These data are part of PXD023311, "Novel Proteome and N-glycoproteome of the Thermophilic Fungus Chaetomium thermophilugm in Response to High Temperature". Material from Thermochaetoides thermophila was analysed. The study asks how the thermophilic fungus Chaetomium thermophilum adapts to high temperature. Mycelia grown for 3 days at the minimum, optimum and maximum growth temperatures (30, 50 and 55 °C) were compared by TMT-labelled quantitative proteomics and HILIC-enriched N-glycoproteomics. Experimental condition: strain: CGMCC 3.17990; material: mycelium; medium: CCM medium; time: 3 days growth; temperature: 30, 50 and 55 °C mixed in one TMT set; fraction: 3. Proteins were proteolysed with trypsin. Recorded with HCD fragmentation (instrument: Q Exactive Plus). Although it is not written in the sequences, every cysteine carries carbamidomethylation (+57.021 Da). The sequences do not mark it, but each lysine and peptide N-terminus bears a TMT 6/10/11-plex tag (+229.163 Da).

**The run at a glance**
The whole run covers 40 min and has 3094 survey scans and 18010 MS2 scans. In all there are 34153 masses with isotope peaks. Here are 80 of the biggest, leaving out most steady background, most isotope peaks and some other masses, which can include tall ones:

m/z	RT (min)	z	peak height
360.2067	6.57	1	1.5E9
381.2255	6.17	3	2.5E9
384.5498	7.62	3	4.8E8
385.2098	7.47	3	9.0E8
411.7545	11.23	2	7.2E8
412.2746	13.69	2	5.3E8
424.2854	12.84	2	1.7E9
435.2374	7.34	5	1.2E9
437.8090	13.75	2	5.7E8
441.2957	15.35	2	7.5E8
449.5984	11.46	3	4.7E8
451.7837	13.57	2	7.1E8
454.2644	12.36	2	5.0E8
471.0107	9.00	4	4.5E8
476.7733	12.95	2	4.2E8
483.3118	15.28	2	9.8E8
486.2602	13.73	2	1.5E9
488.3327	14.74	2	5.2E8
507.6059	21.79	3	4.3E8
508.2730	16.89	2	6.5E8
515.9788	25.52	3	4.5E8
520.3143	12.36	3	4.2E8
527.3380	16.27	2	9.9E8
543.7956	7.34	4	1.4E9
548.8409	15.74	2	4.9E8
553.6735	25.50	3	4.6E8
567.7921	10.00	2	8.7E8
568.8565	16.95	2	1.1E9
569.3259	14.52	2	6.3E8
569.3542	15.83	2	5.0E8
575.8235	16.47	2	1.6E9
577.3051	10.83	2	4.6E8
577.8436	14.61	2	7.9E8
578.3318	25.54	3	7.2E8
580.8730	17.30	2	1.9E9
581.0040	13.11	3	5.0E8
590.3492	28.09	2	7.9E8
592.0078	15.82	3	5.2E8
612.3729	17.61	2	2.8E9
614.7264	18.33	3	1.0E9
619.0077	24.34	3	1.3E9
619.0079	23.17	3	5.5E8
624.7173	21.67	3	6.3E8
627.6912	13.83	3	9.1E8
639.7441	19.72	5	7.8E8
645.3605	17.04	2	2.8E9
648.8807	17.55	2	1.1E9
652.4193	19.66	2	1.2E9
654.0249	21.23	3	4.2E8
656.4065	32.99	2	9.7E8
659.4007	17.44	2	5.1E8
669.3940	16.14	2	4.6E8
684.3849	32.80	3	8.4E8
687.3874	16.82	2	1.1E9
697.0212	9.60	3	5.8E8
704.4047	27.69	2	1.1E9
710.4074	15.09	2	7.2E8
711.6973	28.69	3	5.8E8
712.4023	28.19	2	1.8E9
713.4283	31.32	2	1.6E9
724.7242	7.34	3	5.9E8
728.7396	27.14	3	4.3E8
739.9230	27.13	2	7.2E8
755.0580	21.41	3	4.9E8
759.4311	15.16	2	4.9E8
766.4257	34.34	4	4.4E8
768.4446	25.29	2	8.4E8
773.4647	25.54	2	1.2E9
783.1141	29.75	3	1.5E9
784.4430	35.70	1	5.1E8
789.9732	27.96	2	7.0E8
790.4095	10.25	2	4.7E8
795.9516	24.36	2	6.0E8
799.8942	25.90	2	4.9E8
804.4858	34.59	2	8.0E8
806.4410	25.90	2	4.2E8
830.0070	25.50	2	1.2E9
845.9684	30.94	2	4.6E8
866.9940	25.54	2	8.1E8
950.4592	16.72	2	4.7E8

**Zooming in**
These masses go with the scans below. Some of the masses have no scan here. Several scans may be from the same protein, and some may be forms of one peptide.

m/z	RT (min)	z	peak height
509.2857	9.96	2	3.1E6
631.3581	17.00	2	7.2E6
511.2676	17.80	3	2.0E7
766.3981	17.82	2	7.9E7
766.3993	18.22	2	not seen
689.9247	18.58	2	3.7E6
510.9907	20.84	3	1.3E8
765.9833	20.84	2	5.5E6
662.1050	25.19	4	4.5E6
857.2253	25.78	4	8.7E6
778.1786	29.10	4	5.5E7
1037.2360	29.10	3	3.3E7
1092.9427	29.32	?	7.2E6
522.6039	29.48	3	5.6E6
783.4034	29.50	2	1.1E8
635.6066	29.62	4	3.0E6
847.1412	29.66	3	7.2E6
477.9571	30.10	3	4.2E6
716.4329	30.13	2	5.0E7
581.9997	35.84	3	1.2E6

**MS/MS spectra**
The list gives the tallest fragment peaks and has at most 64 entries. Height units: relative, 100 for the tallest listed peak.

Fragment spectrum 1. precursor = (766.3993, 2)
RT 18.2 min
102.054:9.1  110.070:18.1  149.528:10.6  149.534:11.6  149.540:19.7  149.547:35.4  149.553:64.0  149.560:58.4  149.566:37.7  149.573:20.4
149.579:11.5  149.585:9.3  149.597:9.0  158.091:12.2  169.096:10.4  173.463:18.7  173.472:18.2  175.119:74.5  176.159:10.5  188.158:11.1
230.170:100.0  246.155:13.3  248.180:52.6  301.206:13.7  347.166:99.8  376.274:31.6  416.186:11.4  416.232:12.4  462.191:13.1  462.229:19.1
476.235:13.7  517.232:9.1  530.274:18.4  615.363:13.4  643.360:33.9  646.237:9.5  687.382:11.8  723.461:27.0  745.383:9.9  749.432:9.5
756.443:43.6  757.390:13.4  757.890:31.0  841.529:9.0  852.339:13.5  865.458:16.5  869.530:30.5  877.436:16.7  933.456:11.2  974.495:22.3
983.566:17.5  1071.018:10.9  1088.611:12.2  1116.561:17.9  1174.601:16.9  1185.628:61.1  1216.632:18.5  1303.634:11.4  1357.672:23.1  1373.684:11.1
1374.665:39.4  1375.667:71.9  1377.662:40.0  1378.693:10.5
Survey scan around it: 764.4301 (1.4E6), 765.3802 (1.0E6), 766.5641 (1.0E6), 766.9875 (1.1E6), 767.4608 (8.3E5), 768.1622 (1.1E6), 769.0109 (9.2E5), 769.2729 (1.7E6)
Proposed sequence: GEGGILLNSDGDR
Match probability: 99%
What each peak is: 102.054 [imm(E)], 158.091 [y1-NH3+], 175.119 [y1+], 230.170 [tag ion], 347.166 [y3+], 416.232 [b2+], 462.191 [y4+], 530.274 [b4+], 615.363 [a5+], 643.360 [b5+], 646.237 [y6-NH3+], 756.443 [b6+], 757.390 [precursor-H2O++], 757.890 [precursor-NH3++], 841.529 [a7+], 869.530 [b7+], 983.566 [b8+], 1116.561 [y11+], 1185.628 [b10+], 1357.672 [b12+]

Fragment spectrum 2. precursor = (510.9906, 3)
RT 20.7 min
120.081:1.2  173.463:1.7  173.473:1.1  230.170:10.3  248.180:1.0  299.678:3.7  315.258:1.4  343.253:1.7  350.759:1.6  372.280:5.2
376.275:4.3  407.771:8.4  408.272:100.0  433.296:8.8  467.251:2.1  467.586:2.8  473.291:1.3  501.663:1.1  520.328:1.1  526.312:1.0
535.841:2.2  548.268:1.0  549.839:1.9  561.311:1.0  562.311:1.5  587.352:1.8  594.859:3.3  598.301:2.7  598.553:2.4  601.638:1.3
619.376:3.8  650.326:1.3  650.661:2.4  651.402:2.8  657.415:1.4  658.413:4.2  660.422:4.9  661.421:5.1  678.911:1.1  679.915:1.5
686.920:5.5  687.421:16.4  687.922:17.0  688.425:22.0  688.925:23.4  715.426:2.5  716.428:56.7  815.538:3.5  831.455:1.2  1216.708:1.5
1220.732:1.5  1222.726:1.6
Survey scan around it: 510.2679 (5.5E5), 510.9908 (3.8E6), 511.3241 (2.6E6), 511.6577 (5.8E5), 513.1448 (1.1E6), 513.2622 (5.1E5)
Proposed sequence: IKDPWGK
Match probability: 99%
What each peak is: 230.170 [tag ion], 315.258 [a1+], 343.253 [b1+], 350.759 [b2++], 376.275 [y1+], 408.272 [b3++], 433.296 [y2+], 473.291 [internal KD], 549.839 [b5++], 594.859 [y6++], 619.376 [y3+], 716.428 [y4+], 815.538 [b3+], 831.455 [y5+]

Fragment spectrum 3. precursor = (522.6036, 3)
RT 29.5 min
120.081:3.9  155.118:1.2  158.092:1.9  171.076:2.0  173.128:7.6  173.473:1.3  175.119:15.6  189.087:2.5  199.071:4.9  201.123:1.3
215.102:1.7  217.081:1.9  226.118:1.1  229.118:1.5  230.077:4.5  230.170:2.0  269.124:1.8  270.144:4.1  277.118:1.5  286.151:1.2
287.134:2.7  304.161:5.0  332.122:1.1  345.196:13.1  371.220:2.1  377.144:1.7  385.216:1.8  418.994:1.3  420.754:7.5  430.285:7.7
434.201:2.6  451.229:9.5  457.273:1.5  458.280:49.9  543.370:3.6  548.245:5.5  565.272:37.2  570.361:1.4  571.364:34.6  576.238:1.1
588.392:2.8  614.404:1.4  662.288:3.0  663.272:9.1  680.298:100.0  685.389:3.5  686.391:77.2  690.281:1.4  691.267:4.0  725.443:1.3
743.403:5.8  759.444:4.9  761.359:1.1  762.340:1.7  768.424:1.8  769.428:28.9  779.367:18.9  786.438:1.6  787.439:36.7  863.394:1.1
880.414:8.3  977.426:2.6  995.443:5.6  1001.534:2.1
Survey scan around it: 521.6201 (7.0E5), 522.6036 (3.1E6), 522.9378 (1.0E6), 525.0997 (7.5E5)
Proposed sequence: DLLDTVDNFER
Match probability: 99%
What each peak is: 120.081 [imm(F)], 158.092 [y1-NH3+], 173.128 [internal TV-CO], 175.119 [y1+], 189.087 [internal DT-CO], 199.071 [internal DT-H2O], 201.123 [internal TV], 215.102 [internal VD], 217.081 [internal DT], 226.118 [y3++], 229.118 [internal LD], 230.077 [internal DN], 230.170 [tag ion], 277.118 [internal FE], 286.151 [y2-H2O+], 287.134 [y2-NH3+], 304.161 [y2+], 345.196 [b1+], 377.144 [internal DNF], 430.285 [a2+], 434.201 [y3-NH3+], 451.229 [y3+], 458.280 [b2+], 543.370 [a3+], 548.245 [y4-NH3+], 565.272 [y4+], 571.364 [b3+], 662.288 [y5-H2O+], 663.272 [y5-NH3+], 680.298 [y5+], 686.391 [b4+], 759.444 [a5+], 761.359 [y6-H2O+], 762.340 [y6-NH3+], 769.428 [b5-H2O+], 779.367 [y6+], 787.439 [b5+], 863.394 [y7-NH3+], 880.414 [y7+], 977.426 [y8-H2O+], 995.443 [y8+], 1001.534 [b7+]

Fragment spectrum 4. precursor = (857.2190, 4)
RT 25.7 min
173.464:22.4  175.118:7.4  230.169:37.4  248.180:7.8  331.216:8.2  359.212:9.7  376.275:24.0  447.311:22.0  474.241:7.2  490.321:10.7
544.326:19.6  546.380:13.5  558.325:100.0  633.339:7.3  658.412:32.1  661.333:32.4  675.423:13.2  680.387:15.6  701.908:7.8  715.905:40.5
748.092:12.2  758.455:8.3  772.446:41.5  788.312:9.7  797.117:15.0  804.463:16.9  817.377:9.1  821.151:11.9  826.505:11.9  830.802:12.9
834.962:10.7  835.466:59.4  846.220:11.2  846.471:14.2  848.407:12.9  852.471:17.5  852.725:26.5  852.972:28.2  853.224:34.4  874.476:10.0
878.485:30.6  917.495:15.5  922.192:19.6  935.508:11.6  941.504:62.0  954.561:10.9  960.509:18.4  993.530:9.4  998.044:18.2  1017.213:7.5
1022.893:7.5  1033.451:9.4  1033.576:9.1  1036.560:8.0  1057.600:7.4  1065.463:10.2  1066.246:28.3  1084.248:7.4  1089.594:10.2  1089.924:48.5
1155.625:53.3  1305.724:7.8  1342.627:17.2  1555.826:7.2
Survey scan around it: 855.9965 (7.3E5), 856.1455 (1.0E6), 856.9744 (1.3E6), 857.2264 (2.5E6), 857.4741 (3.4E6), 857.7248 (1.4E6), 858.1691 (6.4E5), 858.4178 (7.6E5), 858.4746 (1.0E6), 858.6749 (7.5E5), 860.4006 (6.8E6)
Proposed sequence: ESSQPKPFAIPDKEFTMEEVAK as its M+1 isotope
Match probability: 90%
What each peak is: 230.169 [tag ion], 331.216 [a1+], 359.212 [b1+], 376.275 [y1+], 447.311 [y2+], 546.380 [y3+], 558.325 [b6++], 633.339 [a4+], 661.333 [b4+], 675.423 [y4+], 680.387 [b8++], 715.905 [b9++], 748.092 [b14+++], 772.446 [b10++], 797.117 [b15+++], 804.463 [y5+], 830.802 [b16+++], 835.466 [y10++], 852.471 [precursor-H2O++++], 852.725 [precursor-NH3++++], 852.972 [precursor-NH3++++ isotope], 853.224 [precursor-NH3++++ 2nd isotope], 874.476 [b17+++], 878.485 [b12++], 917.495 [b18+++], 922.192 [y18+++], 935.508 [y6+], 941.504 [y12++], 960.509 [b19+++], 993.530 [b20+++], 998.044 [y13++], 1017.213 [b21+++], 1022.893 [y21+++], 1033.576 [y14++], 1036.560 [y7+], 1155.625 [y16++]

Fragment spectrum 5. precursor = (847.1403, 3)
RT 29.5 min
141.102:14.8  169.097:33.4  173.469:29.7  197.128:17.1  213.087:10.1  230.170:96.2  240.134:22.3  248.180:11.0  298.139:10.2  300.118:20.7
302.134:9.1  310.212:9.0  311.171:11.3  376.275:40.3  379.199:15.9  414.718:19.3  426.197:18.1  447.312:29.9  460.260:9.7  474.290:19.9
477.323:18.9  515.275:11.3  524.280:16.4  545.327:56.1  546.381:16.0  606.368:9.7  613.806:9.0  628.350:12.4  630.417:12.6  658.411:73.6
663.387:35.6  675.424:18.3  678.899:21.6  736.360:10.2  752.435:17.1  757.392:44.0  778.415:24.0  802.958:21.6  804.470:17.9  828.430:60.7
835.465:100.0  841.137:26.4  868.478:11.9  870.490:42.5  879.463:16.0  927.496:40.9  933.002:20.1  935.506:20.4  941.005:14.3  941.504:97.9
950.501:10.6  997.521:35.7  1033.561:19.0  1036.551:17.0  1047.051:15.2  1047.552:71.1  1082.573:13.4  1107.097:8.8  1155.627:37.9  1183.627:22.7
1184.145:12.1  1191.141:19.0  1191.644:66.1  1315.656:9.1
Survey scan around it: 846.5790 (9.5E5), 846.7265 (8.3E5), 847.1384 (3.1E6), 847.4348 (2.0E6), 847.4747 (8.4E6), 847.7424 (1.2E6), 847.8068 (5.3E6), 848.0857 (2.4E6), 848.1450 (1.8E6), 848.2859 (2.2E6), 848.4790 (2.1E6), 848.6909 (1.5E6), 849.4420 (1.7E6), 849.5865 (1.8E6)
Proposed sequence: PFAIPDKEFTMEEVAK
Match probability: 99%
What each peak is: 213.087 [internal PD], 230.170 [tag ion], 376.275 [y1+], 447.312 [y2+], 474.290 [b2+], 545.327 [b3+], 546.381 [y3+], 630.417 [a4+], 658.411 [b4+], 675.424 [y4+], 678.899 [b8++], 752.435 [b9++], 802.958 [b10++], 804.470 [y5+], 835.465 [y10++], 841.137 [precursor-H2O+++], 868.478 [b11++], 870.490 [b6+], 933.002 [b12++], 935.506 [y6+], 941.504 [y12++], 997.521 [b13++], 1033.561 [y14++], 1036.551 [y7+], 1047.051 [b14++], 1082.573 [b15++], 1107.097 [y15++], 1183.627 [y8+]

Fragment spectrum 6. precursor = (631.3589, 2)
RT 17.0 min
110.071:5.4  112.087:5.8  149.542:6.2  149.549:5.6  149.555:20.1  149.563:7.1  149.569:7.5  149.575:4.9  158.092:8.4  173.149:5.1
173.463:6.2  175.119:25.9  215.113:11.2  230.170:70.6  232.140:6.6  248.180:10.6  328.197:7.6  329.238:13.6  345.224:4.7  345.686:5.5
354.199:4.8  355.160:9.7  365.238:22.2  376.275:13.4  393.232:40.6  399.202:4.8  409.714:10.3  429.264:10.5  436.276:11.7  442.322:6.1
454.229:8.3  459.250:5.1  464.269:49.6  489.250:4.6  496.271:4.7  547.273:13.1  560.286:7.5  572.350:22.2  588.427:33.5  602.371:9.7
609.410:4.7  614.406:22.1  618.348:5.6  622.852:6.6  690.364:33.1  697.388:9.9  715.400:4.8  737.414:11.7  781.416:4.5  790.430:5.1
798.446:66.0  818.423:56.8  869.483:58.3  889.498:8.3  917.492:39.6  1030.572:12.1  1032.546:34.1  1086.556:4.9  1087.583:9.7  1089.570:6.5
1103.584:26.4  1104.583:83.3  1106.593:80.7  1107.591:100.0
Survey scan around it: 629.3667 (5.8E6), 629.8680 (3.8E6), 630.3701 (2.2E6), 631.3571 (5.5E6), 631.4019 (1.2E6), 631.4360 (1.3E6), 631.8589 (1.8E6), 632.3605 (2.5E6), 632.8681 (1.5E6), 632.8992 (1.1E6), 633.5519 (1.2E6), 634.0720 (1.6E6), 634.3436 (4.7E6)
Proposed sequence: YAPEQVIGR
Match probability: 99%
What each peak is: 112.087 [imm(R-NH3)], 158.092 [y1-NH3+], 175.119 [y1+], 215.113 [y2-NH3+], 230.170 [tag ion], 232.140 [y2+], 328.197 [y3-NH3+], 345.224 [y3+], 355.160 [internal PEQ], 365.238 [a1+], 393.232 [b1+], 436.276 [a2+], 454.229 [internal PEQV], 464.269 [b2+], 572.350 [y5+], 690.364 [b4+], 781.416 [y7-NH3+], 790.430 [a5+], 798.446 [y7+], 818.423 [b5+], 869.483 [y8+], 889.498 [a6+], 917.492 [b6+], 1030.572 [b7+]

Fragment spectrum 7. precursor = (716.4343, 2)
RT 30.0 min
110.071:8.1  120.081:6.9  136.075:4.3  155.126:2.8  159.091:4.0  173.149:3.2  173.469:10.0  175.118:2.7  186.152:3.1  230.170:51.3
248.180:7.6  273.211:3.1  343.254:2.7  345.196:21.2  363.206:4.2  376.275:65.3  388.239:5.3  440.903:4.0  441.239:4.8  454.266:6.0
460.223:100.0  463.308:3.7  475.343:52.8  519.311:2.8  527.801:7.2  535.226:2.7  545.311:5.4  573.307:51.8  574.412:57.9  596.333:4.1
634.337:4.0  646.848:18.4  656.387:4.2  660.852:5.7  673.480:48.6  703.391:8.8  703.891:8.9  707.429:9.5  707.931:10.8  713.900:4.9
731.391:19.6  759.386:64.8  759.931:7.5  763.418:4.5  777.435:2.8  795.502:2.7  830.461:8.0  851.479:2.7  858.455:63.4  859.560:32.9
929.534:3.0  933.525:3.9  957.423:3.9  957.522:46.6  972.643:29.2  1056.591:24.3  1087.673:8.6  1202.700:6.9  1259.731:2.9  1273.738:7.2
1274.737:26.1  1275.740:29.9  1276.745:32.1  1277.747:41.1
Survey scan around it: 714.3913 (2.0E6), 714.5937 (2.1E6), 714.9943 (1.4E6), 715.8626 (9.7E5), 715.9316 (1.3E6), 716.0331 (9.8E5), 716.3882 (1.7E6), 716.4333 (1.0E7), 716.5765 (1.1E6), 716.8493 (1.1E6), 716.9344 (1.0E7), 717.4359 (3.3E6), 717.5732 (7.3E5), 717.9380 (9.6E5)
Proposed sequence: DDLWVVVK
Match probability: 99%
What each peak is: 159.091 [imm(W)], 230.170 [tag ion], 345.196 [b1+], 376.275 [y1+], 460.223 [b2+], 475.343 [y2+], 545.311 [a3+], 573.307 [b3+], 574.412 [y3+], 673.480 [y4+], 707.429 [precursor-H2O++], 707.931 [precursor-H2O++ isotope], 731.391 [a4+], 759.386 [b4+], 830.461 [a5+], 858.455 [b5+], 859.560 [y5+], 929.534 [a6+], 957.522 [b6+], 972.643 [y6+], 1056.591 [b7+], 1087.673 [y7+]

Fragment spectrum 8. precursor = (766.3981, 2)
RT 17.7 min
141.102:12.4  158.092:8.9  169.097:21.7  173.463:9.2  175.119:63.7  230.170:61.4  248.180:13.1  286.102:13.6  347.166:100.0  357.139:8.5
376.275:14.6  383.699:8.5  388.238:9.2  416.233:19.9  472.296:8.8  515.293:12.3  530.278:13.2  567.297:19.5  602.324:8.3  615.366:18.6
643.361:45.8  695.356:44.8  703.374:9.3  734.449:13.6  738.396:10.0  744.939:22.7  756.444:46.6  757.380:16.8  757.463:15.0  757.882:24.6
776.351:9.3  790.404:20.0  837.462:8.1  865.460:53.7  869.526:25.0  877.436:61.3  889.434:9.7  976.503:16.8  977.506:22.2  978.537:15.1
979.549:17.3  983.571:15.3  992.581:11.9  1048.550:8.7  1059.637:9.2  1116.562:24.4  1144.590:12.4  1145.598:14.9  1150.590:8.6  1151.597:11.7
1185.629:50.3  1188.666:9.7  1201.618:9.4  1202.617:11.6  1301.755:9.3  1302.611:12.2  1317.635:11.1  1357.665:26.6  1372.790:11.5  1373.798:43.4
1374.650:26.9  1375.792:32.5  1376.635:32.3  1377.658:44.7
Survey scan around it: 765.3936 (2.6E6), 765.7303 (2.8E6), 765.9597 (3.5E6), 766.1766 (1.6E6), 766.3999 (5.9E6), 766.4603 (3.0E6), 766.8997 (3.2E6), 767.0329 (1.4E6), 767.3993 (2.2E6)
Same precursor as scan 1. The peaks in common include scan 1's b6+, b7+, b8+, b10+, b12+, y1+, y3+ and y11+.
Proposed sequence: GEGGILLNSDGDR
Match probability: 99%
What each peak is: 158.092 [y1-NH3+], 175.119 [y1+], 230.170 [tag ion], 347.166 [y3+], 388.238 [a2+], 416.233 [b2+], 530.278 [b4+], 615.366 [a5+], 643.361 [b5+], 756.444 [b6+], 757.882 [precursor-NH3++], 776.351 [y7+], 869.526 [b7+], 889.434 [y8+], 983.571 [b8+], 1116.562 [y11+], 1185.629 [b10+], 1357.665 [b12+]

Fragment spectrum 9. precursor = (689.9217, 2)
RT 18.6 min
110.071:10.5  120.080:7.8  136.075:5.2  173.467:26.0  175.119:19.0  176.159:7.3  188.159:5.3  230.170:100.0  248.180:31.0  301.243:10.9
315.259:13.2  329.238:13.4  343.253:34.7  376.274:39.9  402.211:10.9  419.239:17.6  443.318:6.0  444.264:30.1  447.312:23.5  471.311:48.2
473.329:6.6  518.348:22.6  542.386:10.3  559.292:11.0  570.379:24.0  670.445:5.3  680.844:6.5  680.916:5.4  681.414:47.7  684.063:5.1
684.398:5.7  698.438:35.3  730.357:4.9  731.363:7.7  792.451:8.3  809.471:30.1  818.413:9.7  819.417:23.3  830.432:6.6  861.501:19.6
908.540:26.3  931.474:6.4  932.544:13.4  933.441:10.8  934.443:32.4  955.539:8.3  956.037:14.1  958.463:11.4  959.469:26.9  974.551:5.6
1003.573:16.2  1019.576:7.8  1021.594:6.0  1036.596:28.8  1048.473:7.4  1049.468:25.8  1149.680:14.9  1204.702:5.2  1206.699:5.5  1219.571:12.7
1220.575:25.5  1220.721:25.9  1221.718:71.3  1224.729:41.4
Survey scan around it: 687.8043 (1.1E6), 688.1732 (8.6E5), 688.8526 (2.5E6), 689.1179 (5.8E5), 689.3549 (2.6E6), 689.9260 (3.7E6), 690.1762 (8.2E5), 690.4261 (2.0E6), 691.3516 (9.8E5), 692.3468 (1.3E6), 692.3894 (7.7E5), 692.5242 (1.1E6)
Proposed sequence: LQVQYAAK
Match probability: 90%
What each peak is: 136.075 [imm(Y)], 230.170 [tag ion], 315.259 [a1+], 343.253 [b1+], 376.274 [y1+], 443.318 [a2+], 447.312 [y2+], 471.311 [b2+], 518.348 [y3+], 542.386 [a3+], 570.379 [b3+], 670.445 [a4+], 680.916 [precursor-H2O++], 681.414 [y4+], 698.438 [b4+], 809.471 [y5+], 861.501 [b5+], 908.540 [y6+], 932.544 [b6+], 1003.573 [b7+], 1019.576 [y7-NH3+], 1036.596 [y7+]

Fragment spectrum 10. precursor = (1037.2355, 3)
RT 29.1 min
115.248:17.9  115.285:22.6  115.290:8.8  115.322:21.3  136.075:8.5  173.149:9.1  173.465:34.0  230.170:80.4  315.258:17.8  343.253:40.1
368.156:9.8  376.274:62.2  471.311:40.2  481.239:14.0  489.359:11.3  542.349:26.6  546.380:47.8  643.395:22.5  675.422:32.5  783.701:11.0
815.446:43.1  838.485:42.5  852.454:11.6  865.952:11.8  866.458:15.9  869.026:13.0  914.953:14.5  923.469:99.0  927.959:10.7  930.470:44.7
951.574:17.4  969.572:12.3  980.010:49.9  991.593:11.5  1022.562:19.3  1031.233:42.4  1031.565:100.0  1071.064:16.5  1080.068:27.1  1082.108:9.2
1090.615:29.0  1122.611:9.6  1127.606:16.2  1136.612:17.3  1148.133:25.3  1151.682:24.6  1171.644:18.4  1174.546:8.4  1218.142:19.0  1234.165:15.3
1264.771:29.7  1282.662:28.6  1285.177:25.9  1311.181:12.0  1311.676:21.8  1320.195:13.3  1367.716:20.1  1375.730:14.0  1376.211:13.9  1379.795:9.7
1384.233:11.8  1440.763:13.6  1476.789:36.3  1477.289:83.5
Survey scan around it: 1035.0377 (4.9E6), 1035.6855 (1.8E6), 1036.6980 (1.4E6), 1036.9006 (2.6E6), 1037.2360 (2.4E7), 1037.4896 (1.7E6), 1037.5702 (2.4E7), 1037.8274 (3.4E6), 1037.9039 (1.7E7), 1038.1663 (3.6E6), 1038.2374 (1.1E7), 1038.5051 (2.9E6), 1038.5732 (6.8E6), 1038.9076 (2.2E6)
Proposed sequence: LQATGDDQNSNKDLISLYEGIK
Match probability: 99%
What each peak is: 136.075 [imm(Y)], 230.170 [tag ion], 315.258 [a1+], 343.253 [b1+], 376.274 [y1+], 471.311 [b2+], 489.359 [y2+], 542.349 [b3+], 546.380 [y3+], 643.395 [b4+], 675.422 [y4+], 815.446 [b6+], 838.485 [y5+], 865.952 [b12++], 866.458 [b12++ isotope], 869.026 [y11++], 914.953 [b13-NH3++], 923.469 [b13++], 930.470 [b7+], 951.574 [y6+], 969.572 [y13++], 980.010 [b14++], 1031.233 [precursor-H2O+++], 1031.565 [precursor-NH3+++], 1071.064 [b16-H2O++], 1080.068 [b16++], 1082.108 [y15-NH3++], 1090.615 [y15++], 1127.606 [b17-H2O++], 1136.612 [b17++], 1148.133 [y16++], 1151.682 [y8+], 1218.142 [b18++], 1234.165 [y18++], 1264.771 [y9+], 1282.662 [b19++], 1311.181 [b20++], 1311.676 [y20-NH3++], 1320.195 [y20++], 1367.716 [b21++], 1379.795 [y10+], 1384.233 [y21++]

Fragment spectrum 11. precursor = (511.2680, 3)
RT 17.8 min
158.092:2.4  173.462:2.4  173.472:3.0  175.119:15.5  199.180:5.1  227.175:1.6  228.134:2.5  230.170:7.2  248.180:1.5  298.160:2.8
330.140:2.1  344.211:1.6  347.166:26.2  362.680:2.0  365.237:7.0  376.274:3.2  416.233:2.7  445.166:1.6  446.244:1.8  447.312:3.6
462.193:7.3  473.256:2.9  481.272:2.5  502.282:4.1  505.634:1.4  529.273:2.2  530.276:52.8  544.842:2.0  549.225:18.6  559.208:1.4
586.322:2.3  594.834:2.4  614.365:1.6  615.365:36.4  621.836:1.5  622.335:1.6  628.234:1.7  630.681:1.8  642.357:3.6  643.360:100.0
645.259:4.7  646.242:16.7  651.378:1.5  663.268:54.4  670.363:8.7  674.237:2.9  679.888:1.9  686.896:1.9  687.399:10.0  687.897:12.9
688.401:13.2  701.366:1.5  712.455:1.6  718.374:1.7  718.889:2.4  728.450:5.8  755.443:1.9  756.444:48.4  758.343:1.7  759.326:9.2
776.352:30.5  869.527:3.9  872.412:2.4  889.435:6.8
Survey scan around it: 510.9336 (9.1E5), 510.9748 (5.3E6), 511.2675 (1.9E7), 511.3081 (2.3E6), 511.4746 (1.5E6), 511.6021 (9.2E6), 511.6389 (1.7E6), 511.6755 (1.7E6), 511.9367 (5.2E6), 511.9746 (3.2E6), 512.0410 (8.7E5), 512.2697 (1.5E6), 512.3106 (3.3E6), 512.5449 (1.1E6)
Same neutral mass as scan 8, in a different charge state and at about the same time. Recurring here: scan 8's b4+, b5+, b6+, b7+, y1+, y3+, y7+ and y8+.
Proposed sequence: GEGGILLNSDGDR
Match probability: 99%
What each peak is: 158.092 [y1-NH3+], 175.119 [y1+], 199.180 [internal IL-CO], 227.175 [internal IL], 228.134 [internal LN], 230.170 [tag ion], 330.140 [y3-NH3+], 347.166 [y3+], 416.233 [b2+], 445.166 [y4-NH3+], 462.193 [y4+], 473.256 [b3+], 502.282 [a4+], 530.276 [b4+], 549.225 [y5+], 615.365 [a5+], 643.360 [b5+], 645.259 [y6-H2O+], 646.242 [y6-NH3+], 663.268 [y6+], 728.450 [a6+], 756.444 [b6+], 758.343 [y7-H2O+], 759.326 [y7-NH3+], 776.352 [y7+], 869.527 [b7+], 872.412 [y8-NH3+], 889.435 [y8+]

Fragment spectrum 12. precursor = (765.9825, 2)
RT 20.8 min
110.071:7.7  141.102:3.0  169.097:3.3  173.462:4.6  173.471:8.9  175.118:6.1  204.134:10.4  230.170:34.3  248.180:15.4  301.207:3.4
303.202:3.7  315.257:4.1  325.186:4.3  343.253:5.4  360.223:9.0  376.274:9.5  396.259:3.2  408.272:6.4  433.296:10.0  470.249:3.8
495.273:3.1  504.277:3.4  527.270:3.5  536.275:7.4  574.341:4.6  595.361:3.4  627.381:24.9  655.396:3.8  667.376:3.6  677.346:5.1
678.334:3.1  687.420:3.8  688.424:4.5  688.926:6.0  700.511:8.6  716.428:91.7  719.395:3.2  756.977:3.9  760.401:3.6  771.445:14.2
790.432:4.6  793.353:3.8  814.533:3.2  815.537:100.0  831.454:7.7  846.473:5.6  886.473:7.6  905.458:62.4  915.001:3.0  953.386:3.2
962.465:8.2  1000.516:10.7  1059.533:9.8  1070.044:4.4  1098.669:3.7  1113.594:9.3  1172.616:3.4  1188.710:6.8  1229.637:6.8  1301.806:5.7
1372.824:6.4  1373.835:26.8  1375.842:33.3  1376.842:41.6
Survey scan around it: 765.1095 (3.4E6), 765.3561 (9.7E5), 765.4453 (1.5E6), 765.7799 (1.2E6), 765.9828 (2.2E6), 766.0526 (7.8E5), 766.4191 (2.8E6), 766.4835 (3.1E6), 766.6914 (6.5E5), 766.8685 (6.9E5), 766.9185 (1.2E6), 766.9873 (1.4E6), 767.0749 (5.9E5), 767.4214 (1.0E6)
Same neutral mass as scan 2, in a different charge state and at about the same time. The peaks in common include that scan's b1+, b3+, y1+, y2+, y4+ and y5+.
Proposed sequence: IKDPWGK
Match probability: 98%
What each peak is: 230.170 [tag ion], 315.257 [a1+], 343.253 [b1+], 376.274 [y1+], 433.296 [y2+], 700.511 [b2+], 716.428 [y4+], 756.977 [precursor-H2O++], 815.537 [b3+], 831.454 [y5+], 1098.669 [b5+], 1188.710 [y6+]

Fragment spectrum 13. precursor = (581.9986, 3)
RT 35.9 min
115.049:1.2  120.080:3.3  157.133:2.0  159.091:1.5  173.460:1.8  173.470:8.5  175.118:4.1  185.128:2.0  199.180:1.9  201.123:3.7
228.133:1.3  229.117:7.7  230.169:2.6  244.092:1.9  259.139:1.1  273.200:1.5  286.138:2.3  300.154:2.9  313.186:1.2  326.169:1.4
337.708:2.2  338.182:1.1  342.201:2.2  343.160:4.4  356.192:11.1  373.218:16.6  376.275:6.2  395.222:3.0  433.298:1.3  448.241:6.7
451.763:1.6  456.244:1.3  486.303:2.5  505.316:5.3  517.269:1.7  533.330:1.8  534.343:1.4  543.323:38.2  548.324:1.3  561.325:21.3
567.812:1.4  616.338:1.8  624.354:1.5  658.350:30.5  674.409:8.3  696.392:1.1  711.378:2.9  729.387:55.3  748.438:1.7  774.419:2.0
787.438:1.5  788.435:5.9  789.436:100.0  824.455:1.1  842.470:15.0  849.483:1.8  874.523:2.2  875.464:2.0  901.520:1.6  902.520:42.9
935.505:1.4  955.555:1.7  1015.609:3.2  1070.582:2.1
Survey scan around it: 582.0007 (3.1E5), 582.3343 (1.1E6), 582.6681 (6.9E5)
Proposed sequence: SMLLDLLADGLPTR
Match probability: 99%
What each peak is: 157.133 [internal LA-CO], 175.118 [y1+], 185.128 [internal LA], 201.123 [internal LD-CO], 229.117 [internal LD], 230.169 [tag ion], 244.092 [internal ADG], 259.139 [y2-NH3+], 286.138 [internal DGL], 300.154 [internal LAD], 342.201 [internal LLD], 356.192 [y3-NH3+], 373.218 [y3+], 448.241 [b2+], 486.303 [y4+], 533.330 [a3+], 543.323 [y5+], 561.325 [b3+], 658.350 [y6+], 674.409 [b4+], 711.378 [y7-H2O+], 729.387 [y7+], 789.436 [b5+], 824.455 [y8-H2O+], 842.470 [y8+], 874.523 [a6+], 902.520 [b6+], 955.555 [y9+], 1015.609 [b7+], 1070.582 [y10+]

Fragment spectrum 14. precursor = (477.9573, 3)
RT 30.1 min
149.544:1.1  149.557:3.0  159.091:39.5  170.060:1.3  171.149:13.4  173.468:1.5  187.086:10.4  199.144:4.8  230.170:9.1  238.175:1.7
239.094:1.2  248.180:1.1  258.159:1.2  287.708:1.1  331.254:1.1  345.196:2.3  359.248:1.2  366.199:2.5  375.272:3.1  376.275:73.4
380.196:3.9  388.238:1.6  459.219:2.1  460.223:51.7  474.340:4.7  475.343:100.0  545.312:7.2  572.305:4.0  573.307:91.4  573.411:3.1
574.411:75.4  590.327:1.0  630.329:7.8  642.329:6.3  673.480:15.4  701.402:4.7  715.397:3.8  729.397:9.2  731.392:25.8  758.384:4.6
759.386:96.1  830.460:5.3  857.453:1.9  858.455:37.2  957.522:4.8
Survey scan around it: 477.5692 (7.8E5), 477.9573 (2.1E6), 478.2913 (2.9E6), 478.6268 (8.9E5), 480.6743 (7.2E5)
Same neutral mass as scan 7, in a different charge state and at about the same time. Recurring here: scan 7's b3+, b4+, b5+, b6+, y1+, y2+, y3+ and y4+.
Proposed sequence: DDLWVVVK
Match probability: 99%
What each peak is: 159.091 [imm(W)], 171.149 [internal VV-CO], 199.144 [internal VV], 230.170 [tag ion], 238.175 [y2++], 287.708 [y3++], 345.196 [b1+], 359.248 [y1-NH3+], 376.275 [y1+], 460.223 [b2+], 475.343 [y2+], 545.312 [a3+], 573.307 [b3+], 574.411 [y3+], 673.480 [y4+], 731.392 [a4+], 759.386 [b4+], 830.460 [a5+], 858.455 [b5+], 957.522 [b6+]

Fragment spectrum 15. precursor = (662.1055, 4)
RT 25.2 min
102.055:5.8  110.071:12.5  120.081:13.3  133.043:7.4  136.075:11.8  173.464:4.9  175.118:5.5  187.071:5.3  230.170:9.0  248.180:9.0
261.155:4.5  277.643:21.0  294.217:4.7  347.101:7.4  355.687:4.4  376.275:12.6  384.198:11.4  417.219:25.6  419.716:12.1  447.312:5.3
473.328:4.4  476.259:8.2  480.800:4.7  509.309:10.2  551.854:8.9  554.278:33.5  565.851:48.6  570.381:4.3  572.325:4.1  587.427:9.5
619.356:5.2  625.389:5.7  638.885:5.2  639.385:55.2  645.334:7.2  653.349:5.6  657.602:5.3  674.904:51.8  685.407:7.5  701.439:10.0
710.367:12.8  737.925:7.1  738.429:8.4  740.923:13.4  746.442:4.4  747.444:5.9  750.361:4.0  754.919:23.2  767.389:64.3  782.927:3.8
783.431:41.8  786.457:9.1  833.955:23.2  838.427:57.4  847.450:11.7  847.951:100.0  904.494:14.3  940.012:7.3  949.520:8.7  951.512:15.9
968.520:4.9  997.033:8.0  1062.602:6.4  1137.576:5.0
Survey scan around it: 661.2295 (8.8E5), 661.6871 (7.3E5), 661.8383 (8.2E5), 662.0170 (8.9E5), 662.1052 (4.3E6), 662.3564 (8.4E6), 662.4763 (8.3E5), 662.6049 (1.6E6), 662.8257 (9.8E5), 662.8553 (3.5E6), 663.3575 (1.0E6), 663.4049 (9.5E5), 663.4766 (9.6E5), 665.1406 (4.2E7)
Proposed sequence: KPFEGLFACGELAGGVHGANR
Match probability: 99%
What each peak is: 102.055 [imm(E)], 110.071 [imm(H)], 120.081 [imm(F)], 133.043 [imm(C(cam))], 175.118 [y1+], 187.071 [internal EG], 230.170 [tag ion], 277.643 [y5++], 294.217 [b1++], 347.101 [internal CGE], 355.687 [y7++], 384.198 [y8++], 417.219 [y4+], 419.716 [y9++], 476.259 [y10++], 480.800 [b4++], 509.309 [b5++], 554.278 [y5+], 565.851 [b6++], 587.427 [b1+], 639.385 [b7++], 653.349 [y6+], 657.602 [precursor-H2O++++], 674.904 [b8++], 710.367 [y7+], 750.361 [y8-NH3+], 754.919 [b9++], 767.389 [y8+], 783.431 [b10++], 838.427 [y9+], 847.951 [b11++], 904.494 [b12++], 940.012 [b13++], 951.512 [y10+], 968.520 [b14++], 997.033 [b15++], 1137.576 [y12+]

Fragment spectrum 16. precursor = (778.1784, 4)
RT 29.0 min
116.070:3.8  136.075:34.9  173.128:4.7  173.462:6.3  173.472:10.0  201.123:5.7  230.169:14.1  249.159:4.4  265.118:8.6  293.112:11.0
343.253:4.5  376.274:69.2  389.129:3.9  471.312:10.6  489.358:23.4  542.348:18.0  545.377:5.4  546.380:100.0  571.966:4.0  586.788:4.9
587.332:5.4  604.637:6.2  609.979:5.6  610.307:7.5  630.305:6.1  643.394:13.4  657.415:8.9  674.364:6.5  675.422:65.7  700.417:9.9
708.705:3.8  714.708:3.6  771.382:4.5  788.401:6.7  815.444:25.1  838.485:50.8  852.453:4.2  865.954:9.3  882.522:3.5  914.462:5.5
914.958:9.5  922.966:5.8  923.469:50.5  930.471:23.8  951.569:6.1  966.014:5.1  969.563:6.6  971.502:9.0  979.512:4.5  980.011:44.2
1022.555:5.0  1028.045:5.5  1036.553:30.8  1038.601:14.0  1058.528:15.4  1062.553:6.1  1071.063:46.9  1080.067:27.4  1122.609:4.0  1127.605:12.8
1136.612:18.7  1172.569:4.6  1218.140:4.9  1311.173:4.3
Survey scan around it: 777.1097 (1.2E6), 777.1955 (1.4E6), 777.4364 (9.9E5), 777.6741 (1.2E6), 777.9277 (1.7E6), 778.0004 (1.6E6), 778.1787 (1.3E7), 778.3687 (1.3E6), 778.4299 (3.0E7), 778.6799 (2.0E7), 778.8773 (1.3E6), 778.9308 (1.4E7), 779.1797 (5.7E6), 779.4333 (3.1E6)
The same neutral mass as scan 10, at another charge and at about the same time. The peaks in common include scan 10's b20++, y1+, y2+, y3+, y4+, y5+, y6+ and y13++.
Proposed sequence: LQATGDDQNSNKDLISLYEGIK
Match probability: 99%
What each peak is: 136.075 [imm(Y)], 173.128 [internal IS-CO], 201.123 [internal IS], 230.169 [tag ion], 265.118 [internal YE-CO], 293.112 [internal YE], 343.253 [b1+], 376.274 [y1+], 389.129 [internal TGDD], 471.312 [b2+], 489.358 [y2+], 542.348 [b3+], 546.380 [y3+], 587.332 [internal NKD], 643.394 [b4+], 657.415 [y4-H2O+], 674.364 [internal SNKD], 675.422 [y4+], 700.417 [b5+], 815.444 [b6+], 838.485 [y5+], 865.954 [b12++], 914.462 [b13-H2O++], 914.958 [b13-NH3++], 923.469 [b13++], 930.471 [b7+], 951.569 [y6+], 969.563 [y13++], 971.502 [b14-NH3++], 980.011 [b14++], 1028.045 [b15-NH3++], 1036.553 [b15++], 1038.601 [y7+], 1058.528 [b8+], 1071.063 [b16-H2O++], 1080.067 [b16++], 1127.605 [b17-H2O++], 1136.612 [b17++], 1172.569 [b9+], 1218.140 [b18++], 1311.173 [b20++]

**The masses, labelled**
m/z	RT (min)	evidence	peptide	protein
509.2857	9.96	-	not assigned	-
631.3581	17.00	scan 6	YAPEQVIGR	fumarate reductase (NADH) (G0SBV6)
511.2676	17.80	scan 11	GEGGILLNSDGDR	fumarate reductase (NADH) (G0SBV6)
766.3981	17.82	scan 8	GEGGILLNSDGDR	fumarate reductase (NADH) (G0SBV6)
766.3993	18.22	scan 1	GEGGILLNSDGDR	fumarate reductase (NADH) (G0SBV6)
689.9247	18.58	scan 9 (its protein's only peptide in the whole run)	LQVQYAAK	Putative mitochondrial carrier protein (G0SDS7) (rests on one peptide)
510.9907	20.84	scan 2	IKDPWGK	fumarate reductase (NADH) (G0SBV6)
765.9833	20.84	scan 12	IKDPWGK	fumarate reductase (NADH) (G0SBV6)
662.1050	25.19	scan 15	KPFEGLFACGELAGGVHGANR	fumarate reductase (NADH) (G0SBV6)
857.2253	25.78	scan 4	ESSQPKPFAIPDKEFTMEEVAK as its M+1 isotope	fumarate reductase (NADH) (G0SBV6)
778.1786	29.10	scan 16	LQATGDDQNSNKDLISLYEGIK	GrpE protein homolog (G0S257)
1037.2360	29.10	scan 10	LQATGDDQNSNKDLISLYEGIK	GrpE protein homolog (G0S257)
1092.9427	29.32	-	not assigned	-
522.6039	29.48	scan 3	DLLDTVDNFER	GrpE protein homolog (G0S257)
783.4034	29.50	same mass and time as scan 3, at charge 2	DLLDTVDNFER	GrpE protein homolog (G0S257)
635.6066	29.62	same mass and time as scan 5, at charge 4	PFAIPDKEFTMEEVAK	fumarate reductase (NADH) (G0SBV6)
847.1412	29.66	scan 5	PFAIPDKEFTMEEVAK	fumarate reductase (NADH) (G0SBV6)
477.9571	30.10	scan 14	DDLWVVVK	fumarate reductase (NADH) (G0SBV6)
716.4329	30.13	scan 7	DDLWVVVK	fumarate reductase (NADH) (G0SBV6)
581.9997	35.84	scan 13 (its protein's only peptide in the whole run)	SMLLDLLADGLPTR	AAA+ ATPase domain-containing protein (G0S9A8) (rests on one peptide)

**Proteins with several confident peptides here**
- Scans 1, 2, 4, 5, 6, 7, 8, 11, 12, 14 and 15: 7 peptides of fumarate reductase (NADH) (CTHT_0054940, G0SBV6, Chaetomium thermophilum). These scans cover residues 273-285, 370-376, 420-440, 529-550, 555-562 and 606-614 of its 624 residues.
- Scans 3, 10 and 16: 2 peptides of GrpE protein homolog (CTHT_0016060, G0S257, Chaetomium thermophilum). These scans cover residues 149-159 and 169-190 of its 262 residues.